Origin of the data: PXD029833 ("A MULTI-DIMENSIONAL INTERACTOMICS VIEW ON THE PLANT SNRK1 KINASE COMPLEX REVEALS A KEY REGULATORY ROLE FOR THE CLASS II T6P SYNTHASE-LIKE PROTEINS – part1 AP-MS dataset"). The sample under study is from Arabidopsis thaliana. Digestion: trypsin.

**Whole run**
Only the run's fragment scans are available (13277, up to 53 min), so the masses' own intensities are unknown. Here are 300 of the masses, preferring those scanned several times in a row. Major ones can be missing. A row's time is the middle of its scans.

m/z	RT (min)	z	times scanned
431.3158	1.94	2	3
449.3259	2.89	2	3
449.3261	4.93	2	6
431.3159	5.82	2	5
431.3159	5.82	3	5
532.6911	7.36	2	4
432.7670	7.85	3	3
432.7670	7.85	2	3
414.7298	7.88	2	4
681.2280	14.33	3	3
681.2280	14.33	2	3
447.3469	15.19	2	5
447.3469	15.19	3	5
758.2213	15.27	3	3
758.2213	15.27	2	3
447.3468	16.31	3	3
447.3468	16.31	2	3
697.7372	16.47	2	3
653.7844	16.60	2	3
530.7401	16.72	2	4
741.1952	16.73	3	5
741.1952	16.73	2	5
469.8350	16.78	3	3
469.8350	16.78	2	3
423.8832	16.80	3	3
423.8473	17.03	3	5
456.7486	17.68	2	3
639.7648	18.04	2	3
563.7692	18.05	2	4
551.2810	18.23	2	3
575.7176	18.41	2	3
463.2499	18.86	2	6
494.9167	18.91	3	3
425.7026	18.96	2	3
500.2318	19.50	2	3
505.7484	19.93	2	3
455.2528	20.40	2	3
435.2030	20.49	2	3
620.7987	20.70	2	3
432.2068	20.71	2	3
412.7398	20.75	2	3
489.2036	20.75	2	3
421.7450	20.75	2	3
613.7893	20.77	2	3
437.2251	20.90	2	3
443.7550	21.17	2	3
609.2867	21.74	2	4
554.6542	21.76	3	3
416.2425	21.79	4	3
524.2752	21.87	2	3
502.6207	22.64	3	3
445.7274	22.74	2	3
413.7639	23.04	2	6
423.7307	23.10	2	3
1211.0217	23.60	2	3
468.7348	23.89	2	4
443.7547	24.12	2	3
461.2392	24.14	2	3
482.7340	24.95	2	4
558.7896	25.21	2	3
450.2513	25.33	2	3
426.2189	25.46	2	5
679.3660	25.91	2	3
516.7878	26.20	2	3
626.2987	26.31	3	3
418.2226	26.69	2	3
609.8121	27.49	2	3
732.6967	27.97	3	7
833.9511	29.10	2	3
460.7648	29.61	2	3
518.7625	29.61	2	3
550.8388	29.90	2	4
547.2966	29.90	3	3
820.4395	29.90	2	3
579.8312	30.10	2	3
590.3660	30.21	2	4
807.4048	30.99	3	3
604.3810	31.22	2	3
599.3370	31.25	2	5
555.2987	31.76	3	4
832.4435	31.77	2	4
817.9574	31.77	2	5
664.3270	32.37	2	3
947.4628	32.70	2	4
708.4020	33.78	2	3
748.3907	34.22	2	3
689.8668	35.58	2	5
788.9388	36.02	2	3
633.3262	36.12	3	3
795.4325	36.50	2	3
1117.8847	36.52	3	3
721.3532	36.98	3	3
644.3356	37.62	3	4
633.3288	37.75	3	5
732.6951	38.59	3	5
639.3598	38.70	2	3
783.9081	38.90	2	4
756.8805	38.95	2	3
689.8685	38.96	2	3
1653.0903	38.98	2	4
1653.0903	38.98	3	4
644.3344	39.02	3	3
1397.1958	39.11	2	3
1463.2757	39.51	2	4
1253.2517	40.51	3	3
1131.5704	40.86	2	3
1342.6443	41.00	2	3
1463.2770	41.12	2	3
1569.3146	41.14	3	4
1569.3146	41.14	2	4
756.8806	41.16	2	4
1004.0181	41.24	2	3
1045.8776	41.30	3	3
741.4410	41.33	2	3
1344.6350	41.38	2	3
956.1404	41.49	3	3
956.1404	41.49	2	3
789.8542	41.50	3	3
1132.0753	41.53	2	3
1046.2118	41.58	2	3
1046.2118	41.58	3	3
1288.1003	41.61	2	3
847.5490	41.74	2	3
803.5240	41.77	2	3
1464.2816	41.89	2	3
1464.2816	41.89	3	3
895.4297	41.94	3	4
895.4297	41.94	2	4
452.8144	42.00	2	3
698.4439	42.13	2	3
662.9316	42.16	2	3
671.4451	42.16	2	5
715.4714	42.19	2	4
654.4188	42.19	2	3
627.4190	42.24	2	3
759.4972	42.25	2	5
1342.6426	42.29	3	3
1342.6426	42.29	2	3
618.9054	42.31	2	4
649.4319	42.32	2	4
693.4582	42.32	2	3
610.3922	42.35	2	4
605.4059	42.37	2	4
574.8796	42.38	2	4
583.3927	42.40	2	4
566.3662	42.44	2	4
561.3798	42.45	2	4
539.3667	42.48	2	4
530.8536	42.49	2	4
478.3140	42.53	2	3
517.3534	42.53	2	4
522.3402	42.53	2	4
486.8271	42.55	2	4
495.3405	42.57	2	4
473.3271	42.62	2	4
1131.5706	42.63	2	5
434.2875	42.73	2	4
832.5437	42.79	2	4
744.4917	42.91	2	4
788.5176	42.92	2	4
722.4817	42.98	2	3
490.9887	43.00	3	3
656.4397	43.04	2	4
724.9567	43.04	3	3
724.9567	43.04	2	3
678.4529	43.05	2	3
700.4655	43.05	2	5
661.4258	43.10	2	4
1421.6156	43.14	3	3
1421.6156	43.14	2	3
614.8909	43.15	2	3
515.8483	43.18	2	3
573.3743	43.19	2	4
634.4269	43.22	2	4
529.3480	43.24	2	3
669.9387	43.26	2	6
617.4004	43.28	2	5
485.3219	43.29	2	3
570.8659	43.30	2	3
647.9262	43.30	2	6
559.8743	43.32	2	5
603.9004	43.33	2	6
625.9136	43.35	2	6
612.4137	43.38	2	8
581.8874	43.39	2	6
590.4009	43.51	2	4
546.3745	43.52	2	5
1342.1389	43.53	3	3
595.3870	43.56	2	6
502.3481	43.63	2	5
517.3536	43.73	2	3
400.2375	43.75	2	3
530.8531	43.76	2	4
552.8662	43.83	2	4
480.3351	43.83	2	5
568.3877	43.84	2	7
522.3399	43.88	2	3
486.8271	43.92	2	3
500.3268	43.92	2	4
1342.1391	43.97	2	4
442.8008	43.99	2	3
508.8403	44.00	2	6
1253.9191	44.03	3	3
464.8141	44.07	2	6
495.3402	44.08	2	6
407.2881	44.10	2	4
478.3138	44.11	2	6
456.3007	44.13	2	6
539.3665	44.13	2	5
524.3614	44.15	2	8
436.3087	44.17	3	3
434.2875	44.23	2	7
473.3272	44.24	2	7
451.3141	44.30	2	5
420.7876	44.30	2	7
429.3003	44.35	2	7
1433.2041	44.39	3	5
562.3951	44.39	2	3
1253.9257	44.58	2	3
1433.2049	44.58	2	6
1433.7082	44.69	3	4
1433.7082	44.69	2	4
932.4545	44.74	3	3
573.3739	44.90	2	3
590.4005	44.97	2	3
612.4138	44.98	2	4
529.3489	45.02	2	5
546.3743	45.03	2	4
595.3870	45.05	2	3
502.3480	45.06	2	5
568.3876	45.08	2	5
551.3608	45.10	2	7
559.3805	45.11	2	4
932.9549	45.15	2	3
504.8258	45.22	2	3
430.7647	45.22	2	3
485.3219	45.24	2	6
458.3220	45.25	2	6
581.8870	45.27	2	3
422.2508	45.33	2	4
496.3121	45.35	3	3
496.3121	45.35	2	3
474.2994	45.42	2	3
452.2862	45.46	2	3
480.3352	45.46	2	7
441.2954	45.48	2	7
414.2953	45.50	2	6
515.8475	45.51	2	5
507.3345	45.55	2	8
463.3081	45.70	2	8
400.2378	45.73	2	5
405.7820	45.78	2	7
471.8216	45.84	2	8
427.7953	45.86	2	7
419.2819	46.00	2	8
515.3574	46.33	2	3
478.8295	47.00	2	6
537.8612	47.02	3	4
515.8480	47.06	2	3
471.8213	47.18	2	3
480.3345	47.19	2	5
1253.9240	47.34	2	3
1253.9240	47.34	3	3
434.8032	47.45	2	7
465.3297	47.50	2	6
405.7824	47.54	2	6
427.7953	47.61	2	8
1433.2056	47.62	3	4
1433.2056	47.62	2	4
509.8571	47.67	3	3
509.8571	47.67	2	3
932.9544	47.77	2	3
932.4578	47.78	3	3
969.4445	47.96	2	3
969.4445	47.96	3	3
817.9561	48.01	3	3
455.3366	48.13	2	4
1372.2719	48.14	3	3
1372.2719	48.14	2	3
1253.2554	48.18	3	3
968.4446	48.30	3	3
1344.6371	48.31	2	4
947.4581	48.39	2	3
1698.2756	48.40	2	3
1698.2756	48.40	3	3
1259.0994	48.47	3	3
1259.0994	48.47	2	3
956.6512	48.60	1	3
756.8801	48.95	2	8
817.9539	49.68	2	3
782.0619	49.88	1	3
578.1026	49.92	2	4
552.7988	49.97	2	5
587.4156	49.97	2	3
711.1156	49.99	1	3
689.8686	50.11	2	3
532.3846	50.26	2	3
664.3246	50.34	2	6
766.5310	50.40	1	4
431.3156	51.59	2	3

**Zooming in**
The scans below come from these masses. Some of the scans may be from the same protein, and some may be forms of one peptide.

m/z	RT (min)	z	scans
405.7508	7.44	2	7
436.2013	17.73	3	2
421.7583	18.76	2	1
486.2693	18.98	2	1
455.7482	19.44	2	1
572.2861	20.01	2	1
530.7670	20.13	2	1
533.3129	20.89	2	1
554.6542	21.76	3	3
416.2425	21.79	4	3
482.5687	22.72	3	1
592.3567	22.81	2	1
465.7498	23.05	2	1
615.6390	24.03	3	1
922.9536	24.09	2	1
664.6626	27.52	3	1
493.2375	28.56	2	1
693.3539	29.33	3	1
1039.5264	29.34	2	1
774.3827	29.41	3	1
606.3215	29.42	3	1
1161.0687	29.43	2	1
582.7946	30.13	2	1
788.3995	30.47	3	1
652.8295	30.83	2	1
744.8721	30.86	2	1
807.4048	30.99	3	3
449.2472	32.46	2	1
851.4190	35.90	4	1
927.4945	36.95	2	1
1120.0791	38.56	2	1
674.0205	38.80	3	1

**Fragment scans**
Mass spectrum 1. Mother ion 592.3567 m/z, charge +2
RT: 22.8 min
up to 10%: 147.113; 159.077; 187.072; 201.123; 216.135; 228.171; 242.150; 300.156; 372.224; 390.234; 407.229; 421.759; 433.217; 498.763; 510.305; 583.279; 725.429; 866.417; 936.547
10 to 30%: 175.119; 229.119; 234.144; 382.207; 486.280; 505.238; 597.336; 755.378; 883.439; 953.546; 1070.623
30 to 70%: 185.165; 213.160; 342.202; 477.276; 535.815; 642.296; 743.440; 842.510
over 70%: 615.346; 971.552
Top candidate: IVEVKPQGVSK
Est. probability: 0.99
Other contenders: none
What each peak is: 147.11: y1; 185.17: a2; 201.12: VE-CO internal; 213.16: b2; 216.14: y2-H2O; 228.17: VK internal; 229.12: VE internal; 234.14: y2; 342.20: b3; 372.22: y7++; 382.21: PQGV internal; 390.23: y4; 421.76: y8++; 477.28: y9-H2O++; 486.28: y9++; 535.82: y10++; 597.34: y6-H2O; 615.35: y6; 725.43: y7-H2O; 743.44: y7; 842.51: y8; 953.55: y9-H2O; 971.55: y9; 1070.62: y10

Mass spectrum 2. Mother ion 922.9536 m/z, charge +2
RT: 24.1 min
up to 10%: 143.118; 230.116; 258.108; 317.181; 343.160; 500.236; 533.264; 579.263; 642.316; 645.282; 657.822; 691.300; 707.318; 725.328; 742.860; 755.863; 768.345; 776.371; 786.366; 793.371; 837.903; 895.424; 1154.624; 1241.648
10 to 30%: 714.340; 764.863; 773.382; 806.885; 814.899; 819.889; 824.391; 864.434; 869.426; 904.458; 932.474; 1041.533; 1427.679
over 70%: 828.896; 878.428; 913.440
Top candidate: GLGDSSSSLKPSSSHTQVA
Est. probability: 0.99
Other contenders: none
What each peak is: 143.12: a2; 230.12: TQ internal; 317.18: y3; 343.16: b4; 642.32: y6; 691.30: b8; 714.34: b15++; 742.86: y15-H2O++; 755.86: b16-H2O++; 764.86: b16++; 786.37: b9-H2O; 819.89: b17-H2O++; 828.90: b17++; 837.90: y17++; 869.43: b18-H2O++; 878.43: b18++; 895.42: y9-H2O; 913.44: y9; 932.47: b10; 1041.53: y10; 1154.62: y11; 1241.65: y12; 1427.68: b15

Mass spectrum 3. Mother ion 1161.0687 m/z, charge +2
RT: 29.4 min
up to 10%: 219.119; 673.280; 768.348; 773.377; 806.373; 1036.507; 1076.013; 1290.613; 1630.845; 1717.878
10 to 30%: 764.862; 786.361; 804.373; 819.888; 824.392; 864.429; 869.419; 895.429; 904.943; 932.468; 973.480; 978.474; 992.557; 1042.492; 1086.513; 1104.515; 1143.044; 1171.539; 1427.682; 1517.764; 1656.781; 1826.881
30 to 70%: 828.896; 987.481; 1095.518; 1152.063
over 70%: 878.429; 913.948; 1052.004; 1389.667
Against scan 2, the neutral mass is about 476.23 Da heavier. Recurring here: scan 2's b10, b15, b16++, b17++ and b18++. Shifted by that mass, divided by the ion's charge: scan 2's y9 to 1389.67 (y13 here), y10 to 1517.76 (y14 here), y11 to 1630.85 (y15 here), y12 to 1717.88 (y16 here), y17++ to 1076.01 (y21++ here).
Top candidate: GLGDSSSSLKPSSSHTQVAFESI
Est. probability: 0.99
Other contenders: none
What each peak is: 673.28: b8-H2O; 764.86: b16++; 786.36: b9-H2O; 804.37: b9; 819.89: b17-H2O++; 828.90: b17++; 869.42: b18-H2O++; 878.43: b18++; 904.94: b19-H2O++; 913.95: b19++; 932.47: b10; 978.47: b20-H2O++; 987.48: b20++; 1052.00: b21++; 1076.01: y21++; 1086.51: b22-H2O++; 1095.52: b22++; 1152.06: parent-H2O++; 1290.61: b14; 1389.67: y13; 1427.68: b15; 1517.76: y14; 1630.85: y15; 1656.78: b17; 1717.88: y16; 1826.88: b19

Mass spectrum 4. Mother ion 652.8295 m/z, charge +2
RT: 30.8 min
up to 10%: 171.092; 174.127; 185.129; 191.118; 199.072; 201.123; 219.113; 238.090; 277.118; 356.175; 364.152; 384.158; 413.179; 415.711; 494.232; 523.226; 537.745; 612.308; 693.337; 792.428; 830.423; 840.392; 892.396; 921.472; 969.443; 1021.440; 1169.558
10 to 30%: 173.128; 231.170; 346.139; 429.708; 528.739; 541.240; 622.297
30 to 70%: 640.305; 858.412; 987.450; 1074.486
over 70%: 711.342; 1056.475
Top candidate: SSHTQVAFESIV
Est. probability: 0.99
Other contenders: none
What each peak is: 173.13: SI-CO internal; 191.12: AF-CO internal; 201.12: SI internal; 219.11: AF internal; 231.17: y2; 277.12: FE internal; 346.14: FES-H2O internal; 356.18: b7++; 364.15: FES internal; 413.18: b4; 429.71: b8++; 494.23: b9++; 523.23: b5-H2O; 528.74: b10-H2O++; 537.75: b10++; 541.24: b5; 612.31: a6; 622.30: b6-H2O; 640.31: b6; 693.34: b7-H2O; 711.34: b7; 840.39: b8-H2O; 858.41: b8; 969.44: b9-H2O; 987.45: b9; 1056.48: b10-H2O; 1074.49: b10; 1169.56: b11-H2O

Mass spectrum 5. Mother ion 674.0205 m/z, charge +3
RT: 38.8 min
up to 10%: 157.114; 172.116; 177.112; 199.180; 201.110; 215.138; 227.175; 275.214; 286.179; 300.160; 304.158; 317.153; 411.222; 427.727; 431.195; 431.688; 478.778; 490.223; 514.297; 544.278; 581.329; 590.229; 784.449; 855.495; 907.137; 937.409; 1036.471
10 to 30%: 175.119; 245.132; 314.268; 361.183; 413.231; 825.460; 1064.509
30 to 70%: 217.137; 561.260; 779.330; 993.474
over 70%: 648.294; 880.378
Top candidate: MLADILSVLALTMSAEGER
Est. probability: 0.99
Other contenders: none
What each peak is: 175.12: y1; 199.18: IL-CO internal; 215.14: LT internal; 217.14: a2; 227.18: IL internal; 245.13: b2; 304.16: y2; 361.18: y3; 431.20: b4; 431.69: y8-H2O++; 490.22: y4; 544.28: b5; 561.26: y5; 648.29: y6; 779.33: y7; 825.46: b8-H2O; 880.38: y8; 993.47: y9; 1064.51: y10

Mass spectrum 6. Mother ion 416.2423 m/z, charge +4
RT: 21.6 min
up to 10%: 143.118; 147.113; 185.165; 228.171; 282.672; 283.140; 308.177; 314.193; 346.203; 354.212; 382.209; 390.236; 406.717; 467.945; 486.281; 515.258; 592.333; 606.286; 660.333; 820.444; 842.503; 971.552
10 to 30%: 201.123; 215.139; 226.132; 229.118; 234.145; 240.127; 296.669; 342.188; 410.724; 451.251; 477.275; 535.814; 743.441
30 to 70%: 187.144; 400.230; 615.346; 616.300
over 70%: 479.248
Relative to scan 1, the neutral mass is about 478.24 Da heavier. Shared peaks include that scan's y2, y4, y6, y7, y8, y9, y9++ and y10++. Shifted by that mass: scan 1's b3 to 820.44 (b7 here).
Top candidate: RGQHIVEVKPQGVSK
Est. probability: 0.99
Other contenders: none
What each peak is: 147.11: y1; 201.12: VE-CO internal; 228.17: VK internal; 229.12: VE internal; 234.15: y2; 240.13: b4++; 283.14: PQG internal; 296.67: b5++; 308.18: y6++; 314.19: a3; 342.19: b3; 346.20: b6++; 354.21: KPQ internal; 382.21: PQGV internal; 390.24: y4; 410.72: b7++; 451.25: b8-H2O++; 477.28: y9-H2O++; 479.25: b4; 486.28: y9++; 535.81: y10++; 592.33: b5; 615.35: y6; 743.44: y7; 820.44: b7; 842.50: y8; 971.55: y9

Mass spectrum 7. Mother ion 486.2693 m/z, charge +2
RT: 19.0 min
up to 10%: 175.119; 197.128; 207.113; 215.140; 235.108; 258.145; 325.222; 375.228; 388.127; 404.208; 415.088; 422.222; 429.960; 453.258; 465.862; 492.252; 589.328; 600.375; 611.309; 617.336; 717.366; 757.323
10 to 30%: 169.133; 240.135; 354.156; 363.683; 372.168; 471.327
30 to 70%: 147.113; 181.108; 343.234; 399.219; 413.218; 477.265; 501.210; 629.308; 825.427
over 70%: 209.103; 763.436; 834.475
Top candidate: HAYEKPVK
Est. probability: 0.99
Other contenders: none
What each peak is: 147.11: y1; 169.13: PV-CO internal; 181.11: a2; 197.13: PV internal; 207.11: AY-CO internal; 209.10: b2; 235.11: AY internal; 240.14: EK-H2O internal; 258.15: EK internal; 325.22: y3-H2O; 343.23: y3; 354.16: b3-H2O; 363.68: b6++; 372.17: b3; 404.21: b7-H2O++; 413.22: b7++; 471.33: y4; 477.27: parent-H2O++; 501.21: b4; 600.38: y5; 629.31: b5; 763.44: y6; 825.43: b7; 834.48: y7

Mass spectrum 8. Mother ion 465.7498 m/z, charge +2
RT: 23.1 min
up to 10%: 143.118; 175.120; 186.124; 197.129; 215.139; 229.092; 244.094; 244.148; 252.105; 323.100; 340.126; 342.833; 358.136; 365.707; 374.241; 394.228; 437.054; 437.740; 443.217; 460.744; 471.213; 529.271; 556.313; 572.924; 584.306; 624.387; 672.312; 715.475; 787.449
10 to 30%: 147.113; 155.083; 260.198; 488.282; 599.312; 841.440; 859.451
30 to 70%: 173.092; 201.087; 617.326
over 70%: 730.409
Top candidate: AEIENNLK
Est. probability: 0.99
Other contenders: none
What each peak is: 147.11: y1; 173.09: a2; 201.09: b2; 229.09: NN internal; 244.09: EN internal; 260.20: y2; 340.13: ENN-H2O internal; 358.14: ENN internal; 365.71: y6++; 374.24: y3; 443.22: b4; 488.28: y4; 599.31: y5-H2O; 617.33: y5; 730.41: y6; 841.44: y7-H2O; 859.45: y7

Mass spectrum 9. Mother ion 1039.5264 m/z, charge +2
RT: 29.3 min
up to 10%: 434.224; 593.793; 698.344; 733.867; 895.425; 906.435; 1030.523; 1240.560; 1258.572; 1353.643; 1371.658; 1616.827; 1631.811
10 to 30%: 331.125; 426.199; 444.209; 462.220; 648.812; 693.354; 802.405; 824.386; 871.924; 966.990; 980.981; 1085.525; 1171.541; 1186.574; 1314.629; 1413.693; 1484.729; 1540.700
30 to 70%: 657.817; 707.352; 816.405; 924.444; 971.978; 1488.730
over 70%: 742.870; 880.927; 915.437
Compared with scan 4, this peptide measures about 773.39 Da heavier. Moved by the same mass, divided by the ion's charge: scan 4's b4 to 1186.57 (b12 here), b5 to 1314.63 (b13 here), b6 to 1413.69 (b14 here), b7 to 1484.73 (b15 here), b7++ to 742.87 (b15++ here).
Top candidate: SSSSLKPSSSHTQVAFESIV
Est. probability: 0.99
Other contenders: none
What each peak is: 331.13: b4-H2O; 434.22: a5; 444.21: b5-H2O; 462.22: b5; 593.79: b12++; 648.81: b13-H2O++; 657.82: b13++; 698.34: b14-H2O++; 707.35: b14++; 733.87: b15-H2O++; 742.87: b15++; 816.41: b16++; 871.92: b17-H2O++; 880.93: b17++; 915.44: b18-H2O++; 924.44: b18++; 971.98: b19-H2O++; 980.98: b19++; 1030.52: parent-H2O++; 1085.53: b11; 1186.57: b12; 1314.63: b13; 1413.69: b14; 1484.73: b15; 1488.73: y14; 1616.83: y15; 1631.81: b16

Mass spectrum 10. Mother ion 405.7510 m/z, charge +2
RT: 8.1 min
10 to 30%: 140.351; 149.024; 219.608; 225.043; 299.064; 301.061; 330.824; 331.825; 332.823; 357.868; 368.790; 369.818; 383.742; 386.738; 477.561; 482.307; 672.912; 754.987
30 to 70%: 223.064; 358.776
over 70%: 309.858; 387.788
Top candidate: unidentified

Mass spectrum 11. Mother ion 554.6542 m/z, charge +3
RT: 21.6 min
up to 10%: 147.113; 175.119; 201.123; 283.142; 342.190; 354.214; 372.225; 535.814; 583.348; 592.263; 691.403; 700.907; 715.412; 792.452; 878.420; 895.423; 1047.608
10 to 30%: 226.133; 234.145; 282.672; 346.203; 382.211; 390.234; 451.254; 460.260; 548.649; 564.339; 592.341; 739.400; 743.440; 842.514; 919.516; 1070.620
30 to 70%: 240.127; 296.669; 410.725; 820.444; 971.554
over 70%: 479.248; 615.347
Same neutral mass as scan 6, in a different charge state and at about the same time. Shared peaks include scan 6's y1, y2, y4, y6, y7, y8, y9 and y10++.
Top candidate: RGQHIVEVKPQGVSK
Est. probability: 0.99
Other contenders: none
What each peak is: 147.11: y1; 234.15: y2; 240.13: b4++; 283.14: PQG internal; 296.67: b5++; 342.19: b3; 346.20: b6++; 354.21: KPQ internal; 372.23: y7++; 382.21: PQGV internal; 390.23: y4; 410.73: b7++; 451.25: b8-H2O++; 460.26: b8++; 479.25: b4; 535.81: y10++; 548.65: parent-H2O+++; 583.35: y11-H2O++; 615.35: y6; 691.40: b6; 743.44: y7; 792.45: a7; 820.44: b7; 842.51: y8; 919.52: b8; 971.55: y9; 1047.61: b9; 1070.62: y10

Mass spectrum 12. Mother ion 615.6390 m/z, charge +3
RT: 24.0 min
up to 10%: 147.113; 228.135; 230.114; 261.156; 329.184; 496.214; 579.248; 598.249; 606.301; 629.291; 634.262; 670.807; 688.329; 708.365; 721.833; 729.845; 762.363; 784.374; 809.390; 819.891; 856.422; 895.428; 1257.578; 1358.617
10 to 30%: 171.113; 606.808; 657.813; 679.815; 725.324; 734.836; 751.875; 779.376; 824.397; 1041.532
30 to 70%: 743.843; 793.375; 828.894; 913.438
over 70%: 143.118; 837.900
The same neutral mass as scan 2, at another charge and at about the same time. The peaks in common include that scan's b17++, y9, y10 and y17++.
Top candidate: GLGDSSSSLKPSSSHTQVA
Est. probability: 0.90
Other contenders: none
What each peak is: 143.12: a2; 171.11: b2; 228.14: b3; 230.11: TQ internal; 329.18: TQV internal; 496.21: PSSSH internal; 708.37: y14++; 751.88: y15++; 809.39: y16++; 819.89: b17-H2O++; 828.89: b17++; 837.90: y17++; 895.43: y9-H2O; 913.44: y9; 1041.53: y10

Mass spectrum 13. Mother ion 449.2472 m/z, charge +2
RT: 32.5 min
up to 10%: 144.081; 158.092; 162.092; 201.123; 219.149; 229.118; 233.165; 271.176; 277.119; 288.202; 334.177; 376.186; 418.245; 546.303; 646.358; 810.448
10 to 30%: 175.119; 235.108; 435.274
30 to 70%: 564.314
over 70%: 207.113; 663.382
Top candidate: SFVEFLR
Est. probability: 0.99
Other contenders: none
What each peak is: 158.09: y1-NH3; 175.12: y1; 201.12: VE-CO internal; 207.11: a2; 229.12: VE internal; 235.11: b2; 271.18: y2-NH3; 277.12: EF internal; 288.20: y2; 334.18: b3; 376.19: FVE internal; 418.25: y3-NH3; 435.27: y3; 546.30: y4-H2O; 564.31: y4; 646.36: y5-NH3; 663.38: y5; 810.45: y6

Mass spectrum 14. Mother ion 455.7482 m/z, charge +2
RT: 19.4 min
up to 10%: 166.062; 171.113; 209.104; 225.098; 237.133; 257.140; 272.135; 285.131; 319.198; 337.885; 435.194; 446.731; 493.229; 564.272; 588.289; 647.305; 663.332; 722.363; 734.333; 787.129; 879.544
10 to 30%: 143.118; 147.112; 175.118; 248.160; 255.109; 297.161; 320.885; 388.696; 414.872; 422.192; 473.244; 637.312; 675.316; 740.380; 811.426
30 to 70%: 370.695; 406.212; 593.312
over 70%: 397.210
Top candidate: VAFHHATK
Est. probability: 0.99
Other contenders: none
What each peak is: 143.12: a2; 147.11: y1; 171.11: b2; 209.10: HA internal; 248.16: y2; 297.16: y5++; 319.20: y3; 370.70: y6++; 397.21: y7-H2O++; 406.21: y7++; 422.19: FHH internal; 493.23: AFHH internal; 593.31: y5; 663.33: b6; 722.36: y6-H2O; 740.38: y6; 811.43: y7

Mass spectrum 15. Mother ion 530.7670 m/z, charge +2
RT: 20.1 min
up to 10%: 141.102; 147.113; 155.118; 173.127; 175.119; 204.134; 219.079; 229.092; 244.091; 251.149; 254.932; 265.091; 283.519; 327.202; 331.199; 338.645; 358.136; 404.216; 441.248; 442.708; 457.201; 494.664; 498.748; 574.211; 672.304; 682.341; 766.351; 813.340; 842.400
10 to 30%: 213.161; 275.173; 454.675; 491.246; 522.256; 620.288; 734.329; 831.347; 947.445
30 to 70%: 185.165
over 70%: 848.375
Top candidate: LVNNESEAGK
Est. probability: 0.99
Other contenders: none
What each peak is: 147.11: y1; 185.17: a2; 204.13: y2; 213.16: b2; 229.09: NN internal; 244.09: NE internal; 275.17: y3; 327.20: b3; 358.14: NNE internal; 404.22: y4; 441.25: b4; 491.25: y5; 522.26: parent-NH3++; 620.29: y6; 734.33: y7; 831.35: y8-NH3; 848.38: y8; 947.45: y9

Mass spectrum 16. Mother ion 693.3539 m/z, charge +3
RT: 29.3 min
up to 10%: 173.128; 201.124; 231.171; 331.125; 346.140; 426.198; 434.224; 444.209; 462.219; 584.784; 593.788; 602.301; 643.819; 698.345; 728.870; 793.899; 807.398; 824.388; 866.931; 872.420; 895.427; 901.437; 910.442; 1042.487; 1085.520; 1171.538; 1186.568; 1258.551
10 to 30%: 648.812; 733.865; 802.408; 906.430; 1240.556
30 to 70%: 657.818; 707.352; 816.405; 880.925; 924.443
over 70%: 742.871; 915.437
Same neutral mass as scan 9, at another charge and at about the same time. Shared peaks include scan 9's b12, b12++, b13++, b14++, b15++, b16++, b17++ and b18++.
Top candidate: SSSSLKPSSSHTQVAFESIV
Est. probability: 0.90
Other contenders: none
What each peak is: 173.13: SL-CO internal; 201.12: SL internal; 231.17: y2; 331.13: b4-H2O; 434.22: a5; 444.21: b5-H2O; 462.22: b5; 584.78: b12-H2O++; 593.79: b12++; 643.82: y12-H2O++; 648.81: b13-H2O++; 657.82: b13++; 698.35: b14-H2O++; 707.35: b14++; 733.87: b15-H2O++; 742.87: b15++; 807.40: b16-H2O++; 816.41: b16++; 872.42: b17-NH3++; 880.93: b17++; 915.44: b18-H2O++; 924.44: b18++; 1085.52: b11; 1186.57: b12

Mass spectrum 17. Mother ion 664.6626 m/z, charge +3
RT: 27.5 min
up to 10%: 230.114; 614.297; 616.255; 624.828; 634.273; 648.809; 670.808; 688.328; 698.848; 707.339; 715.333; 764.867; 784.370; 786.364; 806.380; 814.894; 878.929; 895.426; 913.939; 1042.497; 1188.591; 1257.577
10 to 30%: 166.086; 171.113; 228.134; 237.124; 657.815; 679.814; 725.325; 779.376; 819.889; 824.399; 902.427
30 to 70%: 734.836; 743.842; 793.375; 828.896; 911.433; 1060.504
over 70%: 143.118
Against scan 12, this peptide measures about 147.07 Da heavier. The peaks in common include scan 12's b2, b3 and b17++. Moved by the same mass, divided by the ion's charge: that scan's y9 to 1060.50 (y10 here), y10 to 1188.59 (y11 here), y17++ to 911.43 (y18++ here).
Top candidate: GLGDSSSSLKPSSSHTQVAF
Est. probability: 0.90
Other contenders: none
What each peak is: 143.12: a2; 166.09: y1; 171.11: b2; 228.13: b3; 230.11: TQ internal; 237.12: y2; 764.87: b16++; 786.36: b9-H2O; 819.89: b17-H2O++; 828.90: b17++; 902.43: y18-H2O++; 911.43: y18++; 913.94: b19++; 1042.50: y10-H2O; 1060.50: y10; 1188.59: y11

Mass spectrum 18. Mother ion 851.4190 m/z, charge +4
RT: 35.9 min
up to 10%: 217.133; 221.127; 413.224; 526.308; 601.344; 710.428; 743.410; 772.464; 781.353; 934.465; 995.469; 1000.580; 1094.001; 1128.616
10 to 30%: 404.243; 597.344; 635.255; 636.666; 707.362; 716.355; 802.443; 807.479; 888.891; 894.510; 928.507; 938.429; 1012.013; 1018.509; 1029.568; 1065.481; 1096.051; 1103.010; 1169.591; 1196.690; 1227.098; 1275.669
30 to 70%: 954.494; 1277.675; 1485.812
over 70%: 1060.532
Top candidate: EGYPFGSLVDFAPDPMGHPIFSFSPLAIHTR
Est. probability: 0.99
Other contenders: none
What each peak is: 404.24: y7++; 413.22: y3; 526.31: y4; 597.34: y5; 635.26: PDPMGH internal; 636.67: y17+++; 707.36: y19+++; 710.43: y6; 743.41: y13++; 807.48: y7; 894.51: y8; 954.49: y17++; 1012.01: y18++; 1018.51: y28+++; 1060.53: y19++; 1065.48: b10; 1096.05: y20++; 1128.62: y10; 1169.59: y21++; 1227.10: y22++; 1275.67: y11; 1485.81: y13

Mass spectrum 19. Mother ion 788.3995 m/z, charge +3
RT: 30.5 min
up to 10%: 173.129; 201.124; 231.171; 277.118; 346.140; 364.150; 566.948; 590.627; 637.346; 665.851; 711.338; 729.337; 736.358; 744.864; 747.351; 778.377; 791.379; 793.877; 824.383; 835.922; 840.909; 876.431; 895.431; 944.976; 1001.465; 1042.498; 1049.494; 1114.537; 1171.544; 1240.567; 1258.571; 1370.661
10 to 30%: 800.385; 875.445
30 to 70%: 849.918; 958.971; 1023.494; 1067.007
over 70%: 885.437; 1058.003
Relative to scan 16, the neutral mass is about 285.14 Da heavier. Shared peaks include that scan's y2. Shifted by that mass, divided by the ion's charge: that scan's b5 to 747.35 (b8 here), b11 to 1370.66 (b14 here), b12++ to 736.36 (b15++ here), b13++ to 800.39 (b16++ here), b14++ to 849.92 (b17++ here).
Top candidate: LGDSSSSLKPSSSHTQVAFESIV
Est. probability: 0.90
Other contenders: none
What each peak is: 173.13: SL-CO internal; 201.12: SL internal; 231.17: y2; 277.12: FE internal; 346.14: FES-H2O internal; 364.15: FES internal; 729.34: b8-H2O; 736.36: b15++; 744.86: y14++; 747.35: b8; 791.38: b16-H2O++; 800.39: b16++; 840.91: b17-H2O++; 849.92: b17++; 875.45: b9; 876.43: b18-H2O++; 885.44: b18++; 958.97: b19++; 1023.49: b20++; 1042.50: b11-NH3; 1058.00: b21-H2O++; 1067.01: b21++; 1114.54: b22-H2O++; 1370.66: b14

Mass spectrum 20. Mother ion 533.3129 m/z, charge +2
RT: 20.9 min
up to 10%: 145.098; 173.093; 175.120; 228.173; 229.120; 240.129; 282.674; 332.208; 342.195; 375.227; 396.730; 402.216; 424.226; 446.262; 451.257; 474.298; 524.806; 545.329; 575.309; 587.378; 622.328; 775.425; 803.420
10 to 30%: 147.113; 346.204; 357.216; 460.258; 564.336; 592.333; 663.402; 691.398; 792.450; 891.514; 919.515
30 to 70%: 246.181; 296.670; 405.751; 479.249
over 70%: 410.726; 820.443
Relative to scan 6, this peptide measures about 596.33 Da lighter. The peaks in common include scan 6's b4, b4++, b5, b5++, b6++, b7, b7++ and y1. Shifted by that mass: that scan's y8 to 246.18 (y2 here), y9 to 375.23 (y3 here).
Top candidate: RGQHIVEVK
Est. probability: 0.99
Other contenders: none
What each peak is: 147.11: y1; 228.17: y2-H2O; 229.12: VE internal; 240.13: b4++; 246.18: y2; 296.67: b5++; 346.20: b6++; 357.22: y3-H2O; 375.23: y3; 402.22: b7-NH3++; 410.73: b7++; 446.26: y8-H2O++; 451.26: b8-H2O++; 460.26: b8++; 474.30: y4; 479.25: b4; 524.81: parent-NH3++; 564.34: a5; 575.31: b5-NH3; 587.38: y5; 592.33: b5; 663.40: a6; 691.40: b6; 792.45: a7; 803.42: b7-NH3; 820.44: b7; 891.51: y8-H2O; 919.52: b8

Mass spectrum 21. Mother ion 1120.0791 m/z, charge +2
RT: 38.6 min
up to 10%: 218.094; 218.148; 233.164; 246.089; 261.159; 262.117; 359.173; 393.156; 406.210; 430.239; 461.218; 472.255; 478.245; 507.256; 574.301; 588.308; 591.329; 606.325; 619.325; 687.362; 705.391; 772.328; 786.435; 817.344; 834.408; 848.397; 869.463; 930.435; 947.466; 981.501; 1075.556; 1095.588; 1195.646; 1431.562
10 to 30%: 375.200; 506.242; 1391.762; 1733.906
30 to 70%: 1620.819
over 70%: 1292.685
Top candidate: LFNMINDVPTIFEVVTGMAK
Est. probability: 0.99
Other contenders: none
What each peak is: 218.09: NM-CO internal; 218.15: y2; 233.16: a2; 246.09: NM internal; 261.16: b2; 262.12: FN internal; 359.17: NMI internal; 375.20: b3; 393.16: FNM internal; 406.21: y4; 478.25: a4; 506.24: b4; 507.26: y5; 588.31: y6-H2O; 591.33: a5; 606.33: y6; 619.33: b5; 705.39: y7; 848.40: b7; 930.44: b8-NH3; 947.47: b8; 981.50: y9; 1195.65: y11; 1292.69: y12; 1391.76: y13; 1620.82: y15; 1733.91: y16

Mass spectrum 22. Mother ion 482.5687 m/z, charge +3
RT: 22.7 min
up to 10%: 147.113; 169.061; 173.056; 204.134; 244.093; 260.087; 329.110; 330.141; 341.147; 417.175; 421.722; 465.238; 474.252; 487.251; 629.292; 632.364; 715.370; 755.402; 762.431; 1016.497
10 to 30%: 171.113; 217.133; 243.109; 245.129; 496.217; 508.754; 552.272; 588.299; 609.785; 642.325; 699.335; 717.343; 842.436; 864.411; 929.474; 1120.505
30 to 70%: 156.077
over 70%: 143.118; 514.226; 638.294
Relative to scan 2, the neutral mass is about 399.21 Da lighter. Shifted by that mass: scan 2's y6 to 243.11 (y2 here), y9 to 514.23 (y5 here), y10 to 642.33 (y6 here), y11 to 755.40 (y7 here), y12 to 842.44 (y8 here).
Top candidate: GLGDSSSSLKPSSSH
Est. probability: 0.99
Other contenders: none
What each peak is: 143.12: a2; 156.08: y1; 171.11: b2; 173.06: GD internal; 243.11: y2; 260.09: GDS internal; 330.14: y3; 417.18: y4; 421.72: y8++; 465.24: y9++; 496.22: y5-H2O; 508.75: y10++; 514.23: y5; 552.27: y11++; 609.79: y12++; 629.29: y13-H2O++; 638.29: y13++; 642.33: y6; 755.40: y7; 842.44: y8; 929.47: y9; 1016.50: y10

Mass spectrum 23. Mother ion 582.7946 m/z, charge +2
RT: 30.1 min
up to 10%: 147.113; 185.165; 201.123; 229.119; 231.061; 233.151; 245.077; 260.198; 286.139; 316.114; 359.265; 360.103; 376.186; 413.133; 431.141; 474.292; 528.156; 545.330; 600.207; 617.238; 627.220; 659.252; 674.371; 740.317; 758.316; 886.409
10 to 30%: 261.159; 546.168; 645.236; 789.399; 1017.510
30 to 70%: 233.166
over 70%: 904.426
Top candidate: FLDDEADVLK
Est. probability: 0.99
Other contenders: none
What each peak is: 147.11: y1; 201.12: LD-CO internal; 229.12: LD internal; 231.06: DD internal; 233.17: a2; 245.08: DE internal; 260.20: y2; 261.16: b2; 286.14: ADV internal; 316.11: DEA internal; 359.27: y3; 360.10: DDE internal; 376.19: b3; 431.14: DDEA internal; 474.29: y4; 545.33: y5; 674.37: y6; 789.40: y7; 886.41: y8-H2O; 904.43: y8; 1017.51: y9

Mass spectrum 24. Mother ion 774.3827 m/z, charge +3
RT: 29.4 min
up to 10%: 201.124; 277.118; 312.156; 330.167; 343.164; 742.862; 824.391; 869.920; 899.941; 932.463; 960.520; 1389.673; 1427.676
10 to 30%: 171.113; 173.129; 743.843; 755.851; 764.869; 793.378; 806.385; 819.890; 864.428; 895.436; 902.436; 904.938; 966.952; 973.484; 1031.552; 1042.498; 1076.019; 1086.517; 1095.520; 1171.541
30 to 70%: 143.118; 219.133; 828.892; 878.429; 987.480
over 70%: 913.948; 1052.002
Same neutral mass as scan 3, at another charge and at about the same time. The peaks in common include scan 3's b17++, b18++, b19++, b20++, b21++, b22++, y13 and y21++.
Top candidate: GLGDSSSSLKPSSSHTQVAFESI
Est. probability: 0.99
Other contenders: none
What each peak is: 143.12: a2; 171.11: b2; 201.12: y2-H2O; 219.13: y2; 277.12: FE internal; 330.17: y3-H2O; 343.16: b4; 755.85: b16-H2O++; 764.87: b16++; 819.89: b17-H2O++; 828.89: b17++; 869.92: b18-NH3++; 878.43: b18++; 904.94: b19-H2O++; 913.95: b19++; 932.46: b10; 987.48: b20++; 1052.00: b21++; 1076.02: y21++; 1086.52: b22-H2O++; 1095.52: b22++; 1389.67: y13; 1427.68: b15

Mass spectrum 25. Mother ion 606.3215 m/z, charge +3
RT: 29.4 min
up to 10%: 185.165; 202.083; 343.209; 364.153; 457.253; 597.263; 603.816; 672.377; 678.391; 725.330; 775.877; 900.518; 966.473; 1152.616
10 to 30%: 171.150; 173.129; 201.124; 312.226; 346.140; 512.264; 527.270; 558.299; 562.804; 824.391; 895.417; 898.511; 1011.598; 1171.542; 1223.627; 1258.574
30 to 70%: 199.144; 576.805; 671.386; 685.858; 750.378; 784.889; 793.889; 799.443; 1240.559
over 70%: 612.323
Against scan 9, the neutral mass is about 261.10 Da lighter. Moved by the same mass, divided by the ion's charge: that scan's b5 to 201.12 (b2 here), b13++ to 527.27 (b10++ here), b14++ to 576.81 (b11++ here), b15++ to 612.32 (b12++ here), b16++ to 685.86 (b13++ here).
Top candidate: SLKPSSSHTQVAFESIV
Est. probability: 0.90
Other contenders: none
What each peak is: 173.13: a2; 201.12: b2; 346.14: FES-H2O internal; 364.15: FES internal; 527.27: b10++; 576.81: b11++; 597.26: PSSSHT internal; 612.32: b12++; 685.86: b13++; 750.38: b14++; 784.89: b15-H2O++; 793.89: b15++

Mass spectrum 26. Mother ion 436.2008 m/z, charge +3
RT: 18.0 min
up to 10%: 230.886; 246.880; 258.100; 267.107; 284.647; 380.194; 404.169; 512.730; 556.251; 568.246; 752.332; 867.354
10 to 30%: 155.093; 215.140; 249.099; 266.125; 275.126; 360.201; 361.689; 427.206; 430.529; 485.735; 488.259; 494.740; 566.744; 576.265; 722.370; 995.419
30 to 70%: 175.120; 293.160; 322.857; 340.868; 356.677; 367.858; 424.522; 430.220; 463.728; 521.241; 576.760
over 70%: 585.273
Top candidate: HQDVDREHDR
Est. probability: 0.99
Other contenders: none
What each peak is: 175.12: y1; 249.10: b2-NH3; 266.13: b2; 356.68: y5++; 427.21: y3; 430.53: parent-NH3+++; 463.73: y7++; 512.73: y8-NH3++; 521.24: y8++; 556.25: y4; 566.74: b9++; 576.27: y9-H2O++; 576.76: y9-NH3++; 585.27: y9++

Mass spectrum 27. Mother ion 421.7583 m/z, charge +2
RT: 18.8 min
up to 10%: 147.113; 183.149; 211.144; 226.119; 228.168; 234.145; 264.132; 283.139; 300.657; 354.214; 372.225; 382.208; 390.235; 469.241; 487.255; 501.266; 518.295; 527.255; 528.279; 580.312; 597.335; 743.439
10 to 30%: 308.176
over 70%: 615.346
Relative to scan 1, the neutral mass is about 341.20 Da lighter. Shared peaks include that scan's y1, y2, y4, y6, y7 and y7++.
Top candidate: VKPQGVSK
Est. probability: 0.99
Other contenders: none
What each peak is: 147.11: y1; 211.14: b2-NH3; 226.12: PQ internal; 228.17: b2; 234.15: y2; 283.14: PQG internal; 308.18: y6++; 354.21: KPQ internal; 372.23: y7++; 382.21: PQGV internal; 390.24: y4; 469.24: PQGVS internal; 501.27: y5-NH3; 518.30: y5; 597.34: y6-H2O; 615.35: y6; 743.44: y7

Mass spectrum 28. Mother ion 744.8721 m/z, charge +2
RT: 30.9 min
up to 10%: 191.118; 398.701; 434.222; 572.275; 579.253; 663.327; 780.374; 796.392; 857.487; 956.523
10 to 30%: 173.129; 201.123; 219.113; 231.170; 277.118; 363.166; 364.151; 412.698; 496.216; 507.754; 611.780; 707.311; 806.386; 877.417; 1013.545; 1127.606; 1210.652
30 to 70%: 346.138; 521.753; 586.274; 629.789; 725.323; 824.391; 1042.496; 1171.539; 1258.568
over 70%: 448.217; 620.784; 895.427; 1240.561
Compared with scan 4, this peptide measures about 184.09 Da heavier. The peaks in common include that scan's y2. Moved by the same mass, divided by the ion's charge: that scan's b5 to 725.32 (b7 here), b6 to 824.39 (b8 here), b7 to 895.43 (b9 here), b7++ to 448.22 (b9++ here), b8 to 1042.50 (b10 here).
Top candidate: PSSSHTQVAFESIV
Est. probability: 0.99
Other contenders: none
What each peak is: 173.13: SI-CO internal; 191.12: AF-CO internal; 201.12: SI internal; 219.11: AF internal; 231.17: y2; 277.12: FE internal; 346.14: FES-H2O internal; 363.17: b7++; 364.15: FES internal; 412.70: b8++; 448.22: b9++; 496.22: b5; 521.75: b10++; 579.25: b6-H2O; 586.27: b11++; 620.78: b12-H2O++; 629.79: b12++; 707.31: b7-H2O; 725.32: b7; 796.39: a8; 806.39: b8-H2O; 824.39: b8; 877.42: b9-H2O; 895.43: b9; 1042.50: b10; 1171.54: b11; 1240.56: b12-H2O; 1258.57: b12

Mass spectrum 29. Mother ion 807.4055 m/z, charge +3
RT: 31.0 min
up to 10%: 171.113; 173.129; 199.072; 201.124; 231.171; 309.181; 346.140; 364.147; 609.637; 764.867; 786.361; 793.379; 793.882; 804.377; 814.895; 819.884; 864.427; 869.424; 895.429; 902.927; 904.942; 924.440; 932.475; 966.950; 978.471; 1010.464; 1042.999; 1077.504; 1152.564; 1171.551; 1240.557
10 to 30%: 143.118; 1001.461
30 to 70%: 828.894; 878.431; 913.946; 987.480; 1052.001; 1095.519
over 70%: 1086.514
Relative to scan 19, this peptide measures about 57.02 Da heavier. Recurring here: that scan's y2. Shifted by that mass, divided by the ion's charge: scan 19's b8 to 804.38 (b9 here), b9 to 932.48 (b10 here), b15++ to 764.87 (b16++ here), b16++ to 828.89 (b17++ here), b17++ to 878.43 (b18++ here).
Top candidate: GLGDSSSSLKPSSSHTQVAFESIV
Est. probability: 0.90
Other contenders: none
What each peak is: 143.12: a2; 171.11: b2; 173.13: SL-CO internal; 201.12: SL internal; 231.17: y2; 764.87: b16++; 786.36: b9-H2O; 804.38: b9; 819.88: b17-H2O++; 828.89: b17++; 869.42: b18-H2O++; 878.43: b18++; 904.94: b19-H2O++; 913.95: b19++; 932.48: b10; 978.47: b20-H2O++; 987.48: b20++; 1043.00: b21-H2O++; 1052.00: b21++; 1086.51: b22-H2O++; 1095.52: b22++

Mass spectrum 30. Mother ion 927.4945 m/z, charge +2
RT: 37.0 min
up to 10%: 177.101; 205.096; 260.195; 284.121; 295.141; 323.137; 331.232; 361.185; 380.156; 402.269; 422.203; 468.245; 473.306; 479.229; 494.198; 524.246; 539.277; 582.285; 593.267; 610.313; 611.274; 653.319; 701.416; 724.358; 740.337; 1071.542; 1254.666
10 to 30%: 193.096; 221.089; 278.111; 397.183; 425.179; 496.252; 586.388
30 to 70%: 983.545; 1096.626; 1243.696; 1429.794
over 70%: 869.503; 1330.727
Top candidate: GYGFVSFLNPADLAAALK
Est. probability: 0.99
Other contenders: none
What each peak is: 177.10: GF-CO internal; 193.10: a2; 205.10: GF internal; 221.09: b2; 260.20: y2; 278.11: b3; 284.12: PAD internal; 331.23: y3; 397.18: a4; 402.27: y4; 425.18: b4; 468.25: PADLA internal; 473.31: y5; 496.25: a5; 524.25: b5; 539.28: PADLAA internal; 586.39: y6; 593.27: b6-H2O; 611.27: b6; 701.42: y7; 740.34: b7-H2O; 869.50: y9; 983.55: y10; 1096.63: y11; 1243.70: y12; 1330.73: y13; 1429.79: y14

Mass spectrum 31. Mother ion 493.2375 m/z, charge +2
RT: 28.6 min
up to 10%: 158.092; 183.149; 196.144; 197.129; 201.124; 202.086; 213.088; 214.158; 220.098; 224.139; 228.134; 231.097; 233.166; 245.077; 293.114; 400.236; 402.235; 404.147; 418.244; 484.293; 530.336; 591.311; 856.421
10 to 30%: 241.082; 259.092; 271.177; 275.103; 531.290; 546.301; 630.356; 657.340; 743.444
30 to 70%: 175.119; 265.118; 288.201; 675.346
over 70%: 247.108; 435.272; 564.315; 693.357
Top candidate: EYEEFLR
Est. probability: 0.99
Other contenders: none
What each peak is: 158.09: y1-NH3; 175.12: y1; 231.10: EE-CO internal; 241.08: EE-H2O internal; 259.09: EE internal; 265.12: a2; 271.18: y2-NH3; 275.10: b2-H2O; 288.20: y2; 293.11: b2; 404.15: b3-H2O; 418.24: y3-NH3; 435.27: y3; 546.30: y4-H2O; 564.32: y4; 675.35: y5-H2O; 693.36: y5; 856.42: y6

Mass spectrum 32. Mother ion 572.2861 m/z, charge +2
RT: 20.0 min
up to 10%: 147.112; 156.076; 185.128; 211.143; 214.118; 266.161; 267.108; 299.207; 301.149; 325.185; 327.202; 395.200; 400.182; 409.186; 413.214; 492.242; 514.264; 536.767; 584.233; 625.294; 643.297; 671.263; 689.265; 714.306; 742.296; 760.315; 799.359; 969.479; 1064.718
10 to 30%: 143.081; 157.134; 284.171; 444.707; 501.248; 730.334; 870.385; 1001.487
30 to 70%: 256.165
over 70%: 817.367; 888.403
Top candidate: AALASSETEHK
Est. probability: 0.99
Other contenders: none
What each peak is: 143.08: b2; 147.11: y1; 157.13: AL-CO internal; 185.13: AL internal; 256.17: b3; 266.16: y2-H2O; 267.11: EH internal; 284.17: y2; 299.21: a4; 327.20: b4; 395.20: y3-H2O; 400.18: y7-H2O++; 409.19: y7++; 413.21: y3; 444.71: y8++; 492.24: y9-H2O++; 501.25: y9++; 514.26: y4; 536.77: y10++; 625.29: y5-H2O; 643.30: y5; 730.33: y6; 799.36: y7-H2O; 817.37: y7; 870.39: y8-H2O; 888.40: y8; 1001.49: y9

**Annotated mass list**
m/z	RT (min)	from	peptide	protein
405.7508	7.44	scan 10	not assigned	-
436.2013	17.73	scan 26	HQDVDREHDR	At5g47430
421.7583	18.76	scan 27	VKPQGVSK	TPS8 (or a close relative)
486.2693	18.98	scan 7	HAYEKPVK	UBP12 (or a close relative)
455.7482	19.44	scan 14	VAFHHATK	UBP12
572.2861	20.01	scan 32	AALASSETEHK	hypothetical protein (A0A384L7F3)
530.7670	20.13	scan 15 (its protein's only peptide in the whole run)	LVNNESEAGK	Uncharacterized protein (A0A178UJH9) (rests on one peptide)
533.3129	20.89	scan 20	RGQHIVEVK	TPS8 (or a close relative)
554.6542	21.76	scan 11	RGQHIVEVKPQGVSK	TPS8 (or a close relative)
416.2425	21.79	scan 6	RGQHIVEVKPQGVSK	TPS8 (or a close relative)
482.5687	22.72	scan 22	GLGDSSSSLKPSSSH	TPS8
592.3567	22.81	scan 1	IVEVKPQGVSK	TPS8 (or a close relative)
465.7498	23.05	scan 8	AEIENNLK	At5g47430
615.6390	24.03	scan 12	GLGDSSSSLKPSSSHTQVA	TPS8
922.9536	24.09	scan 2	GLGDSSSSLKPSSSHTQVA	TPS8
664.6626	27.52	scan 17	GLGDSSSSLKPSSSHTQVAF	TPS8
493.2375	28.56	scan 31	EYEEFLR	60S ribosomal export protein NMD3 (A0A7G2EB84)
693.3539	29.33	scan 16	SSSSLKPSSSHTQVAFESIV	TPS8
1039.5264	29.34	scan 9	SSSSLKPSSSHTQVAFESIV	TPS8
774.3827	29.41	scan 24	GLGDSSSSLKPSSSHTQVAFESI	TPS8
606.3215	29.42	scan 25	SLKPSSSHTQVAFESIV	TPS8
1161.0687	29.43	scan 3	GLGDSSSSLKPSSSHTQVAFESI	TPS8
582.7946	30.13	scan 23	FLDDEADVLK	TPS8
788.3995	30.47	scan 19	LGDSSSSLKPSSSHTQVAFESIV	TPS8
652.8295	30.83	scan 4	SSHTQVAFESIV	TPS8
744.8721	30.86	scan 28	PSSSHTQVAFESIV	TPS8
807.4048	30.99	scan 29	GLGDSSSSLKPSSSHTQVAFESIV	TPS8
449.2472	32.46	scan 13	SFVEFLR	60S ribosomal export protein NMD3 (A0A7G2EB84)
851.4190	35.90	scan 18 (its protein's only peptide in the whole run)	EGYPFGSLVDFAPDPMGHPIFSFSPLAIHTR	hypothetical protein (A0A7G2DZW6) (rests on one peptide)
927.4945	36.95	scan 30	GYGFVSFLNPADLAAALK	hypothetical protein (A0A384L7F3)
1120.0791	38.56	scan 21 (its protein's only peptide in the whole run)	LFNMINDVPTIFEVVTGMAK	AL3 (rests on one peptide)
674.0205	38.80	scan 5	MLADILSVLALTMSAEGER	RPN1B

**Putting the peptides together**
- Scans 1, 2, 3, 4, 6, 9, 11, 12, 16, 17, 19, 20, 22, 23, 24, 25, 27, 28 and 29: 15 peptides of Probable alpha,alpha-trehalose-phosphate synthase [UDP-forming] 8 (TPS8, Q0WUI9). These scans cover residues 739-753, 820-829 and 833-856 of its 856 residues. 4 of the peptides could also come from a close relative.
- Scans 7 and 14: 2 peptides of Ubiquitin C-terminal hydrolase 12 (UBP12, Q9FPT1). These scans cover residues 905-912 and 1106-1113 of its 1116 residues. 1 of the peptides could also come from a close relative.
- Scans 8 and 26: 2 peptides of E3 ubiquitin ligase PQT3-like (At5g47430, B9DFV2). These scans cover residues 725-734 and 779-786 of its 892 residues.
- Scans 13 and 31: 2 peptides of 60S ribosomal export protein NMD3 (AT9943_LOCUS6298, A0A7G2EB84). These scans cover residues 332-338 and 567-573 of its 637 residues.
- Scans 30 and 32: 2 peptides of hypothetical protein (At3g04500, A0A384L7F3). These scans cover residues 97-107 and 179-196 of its 245 residues.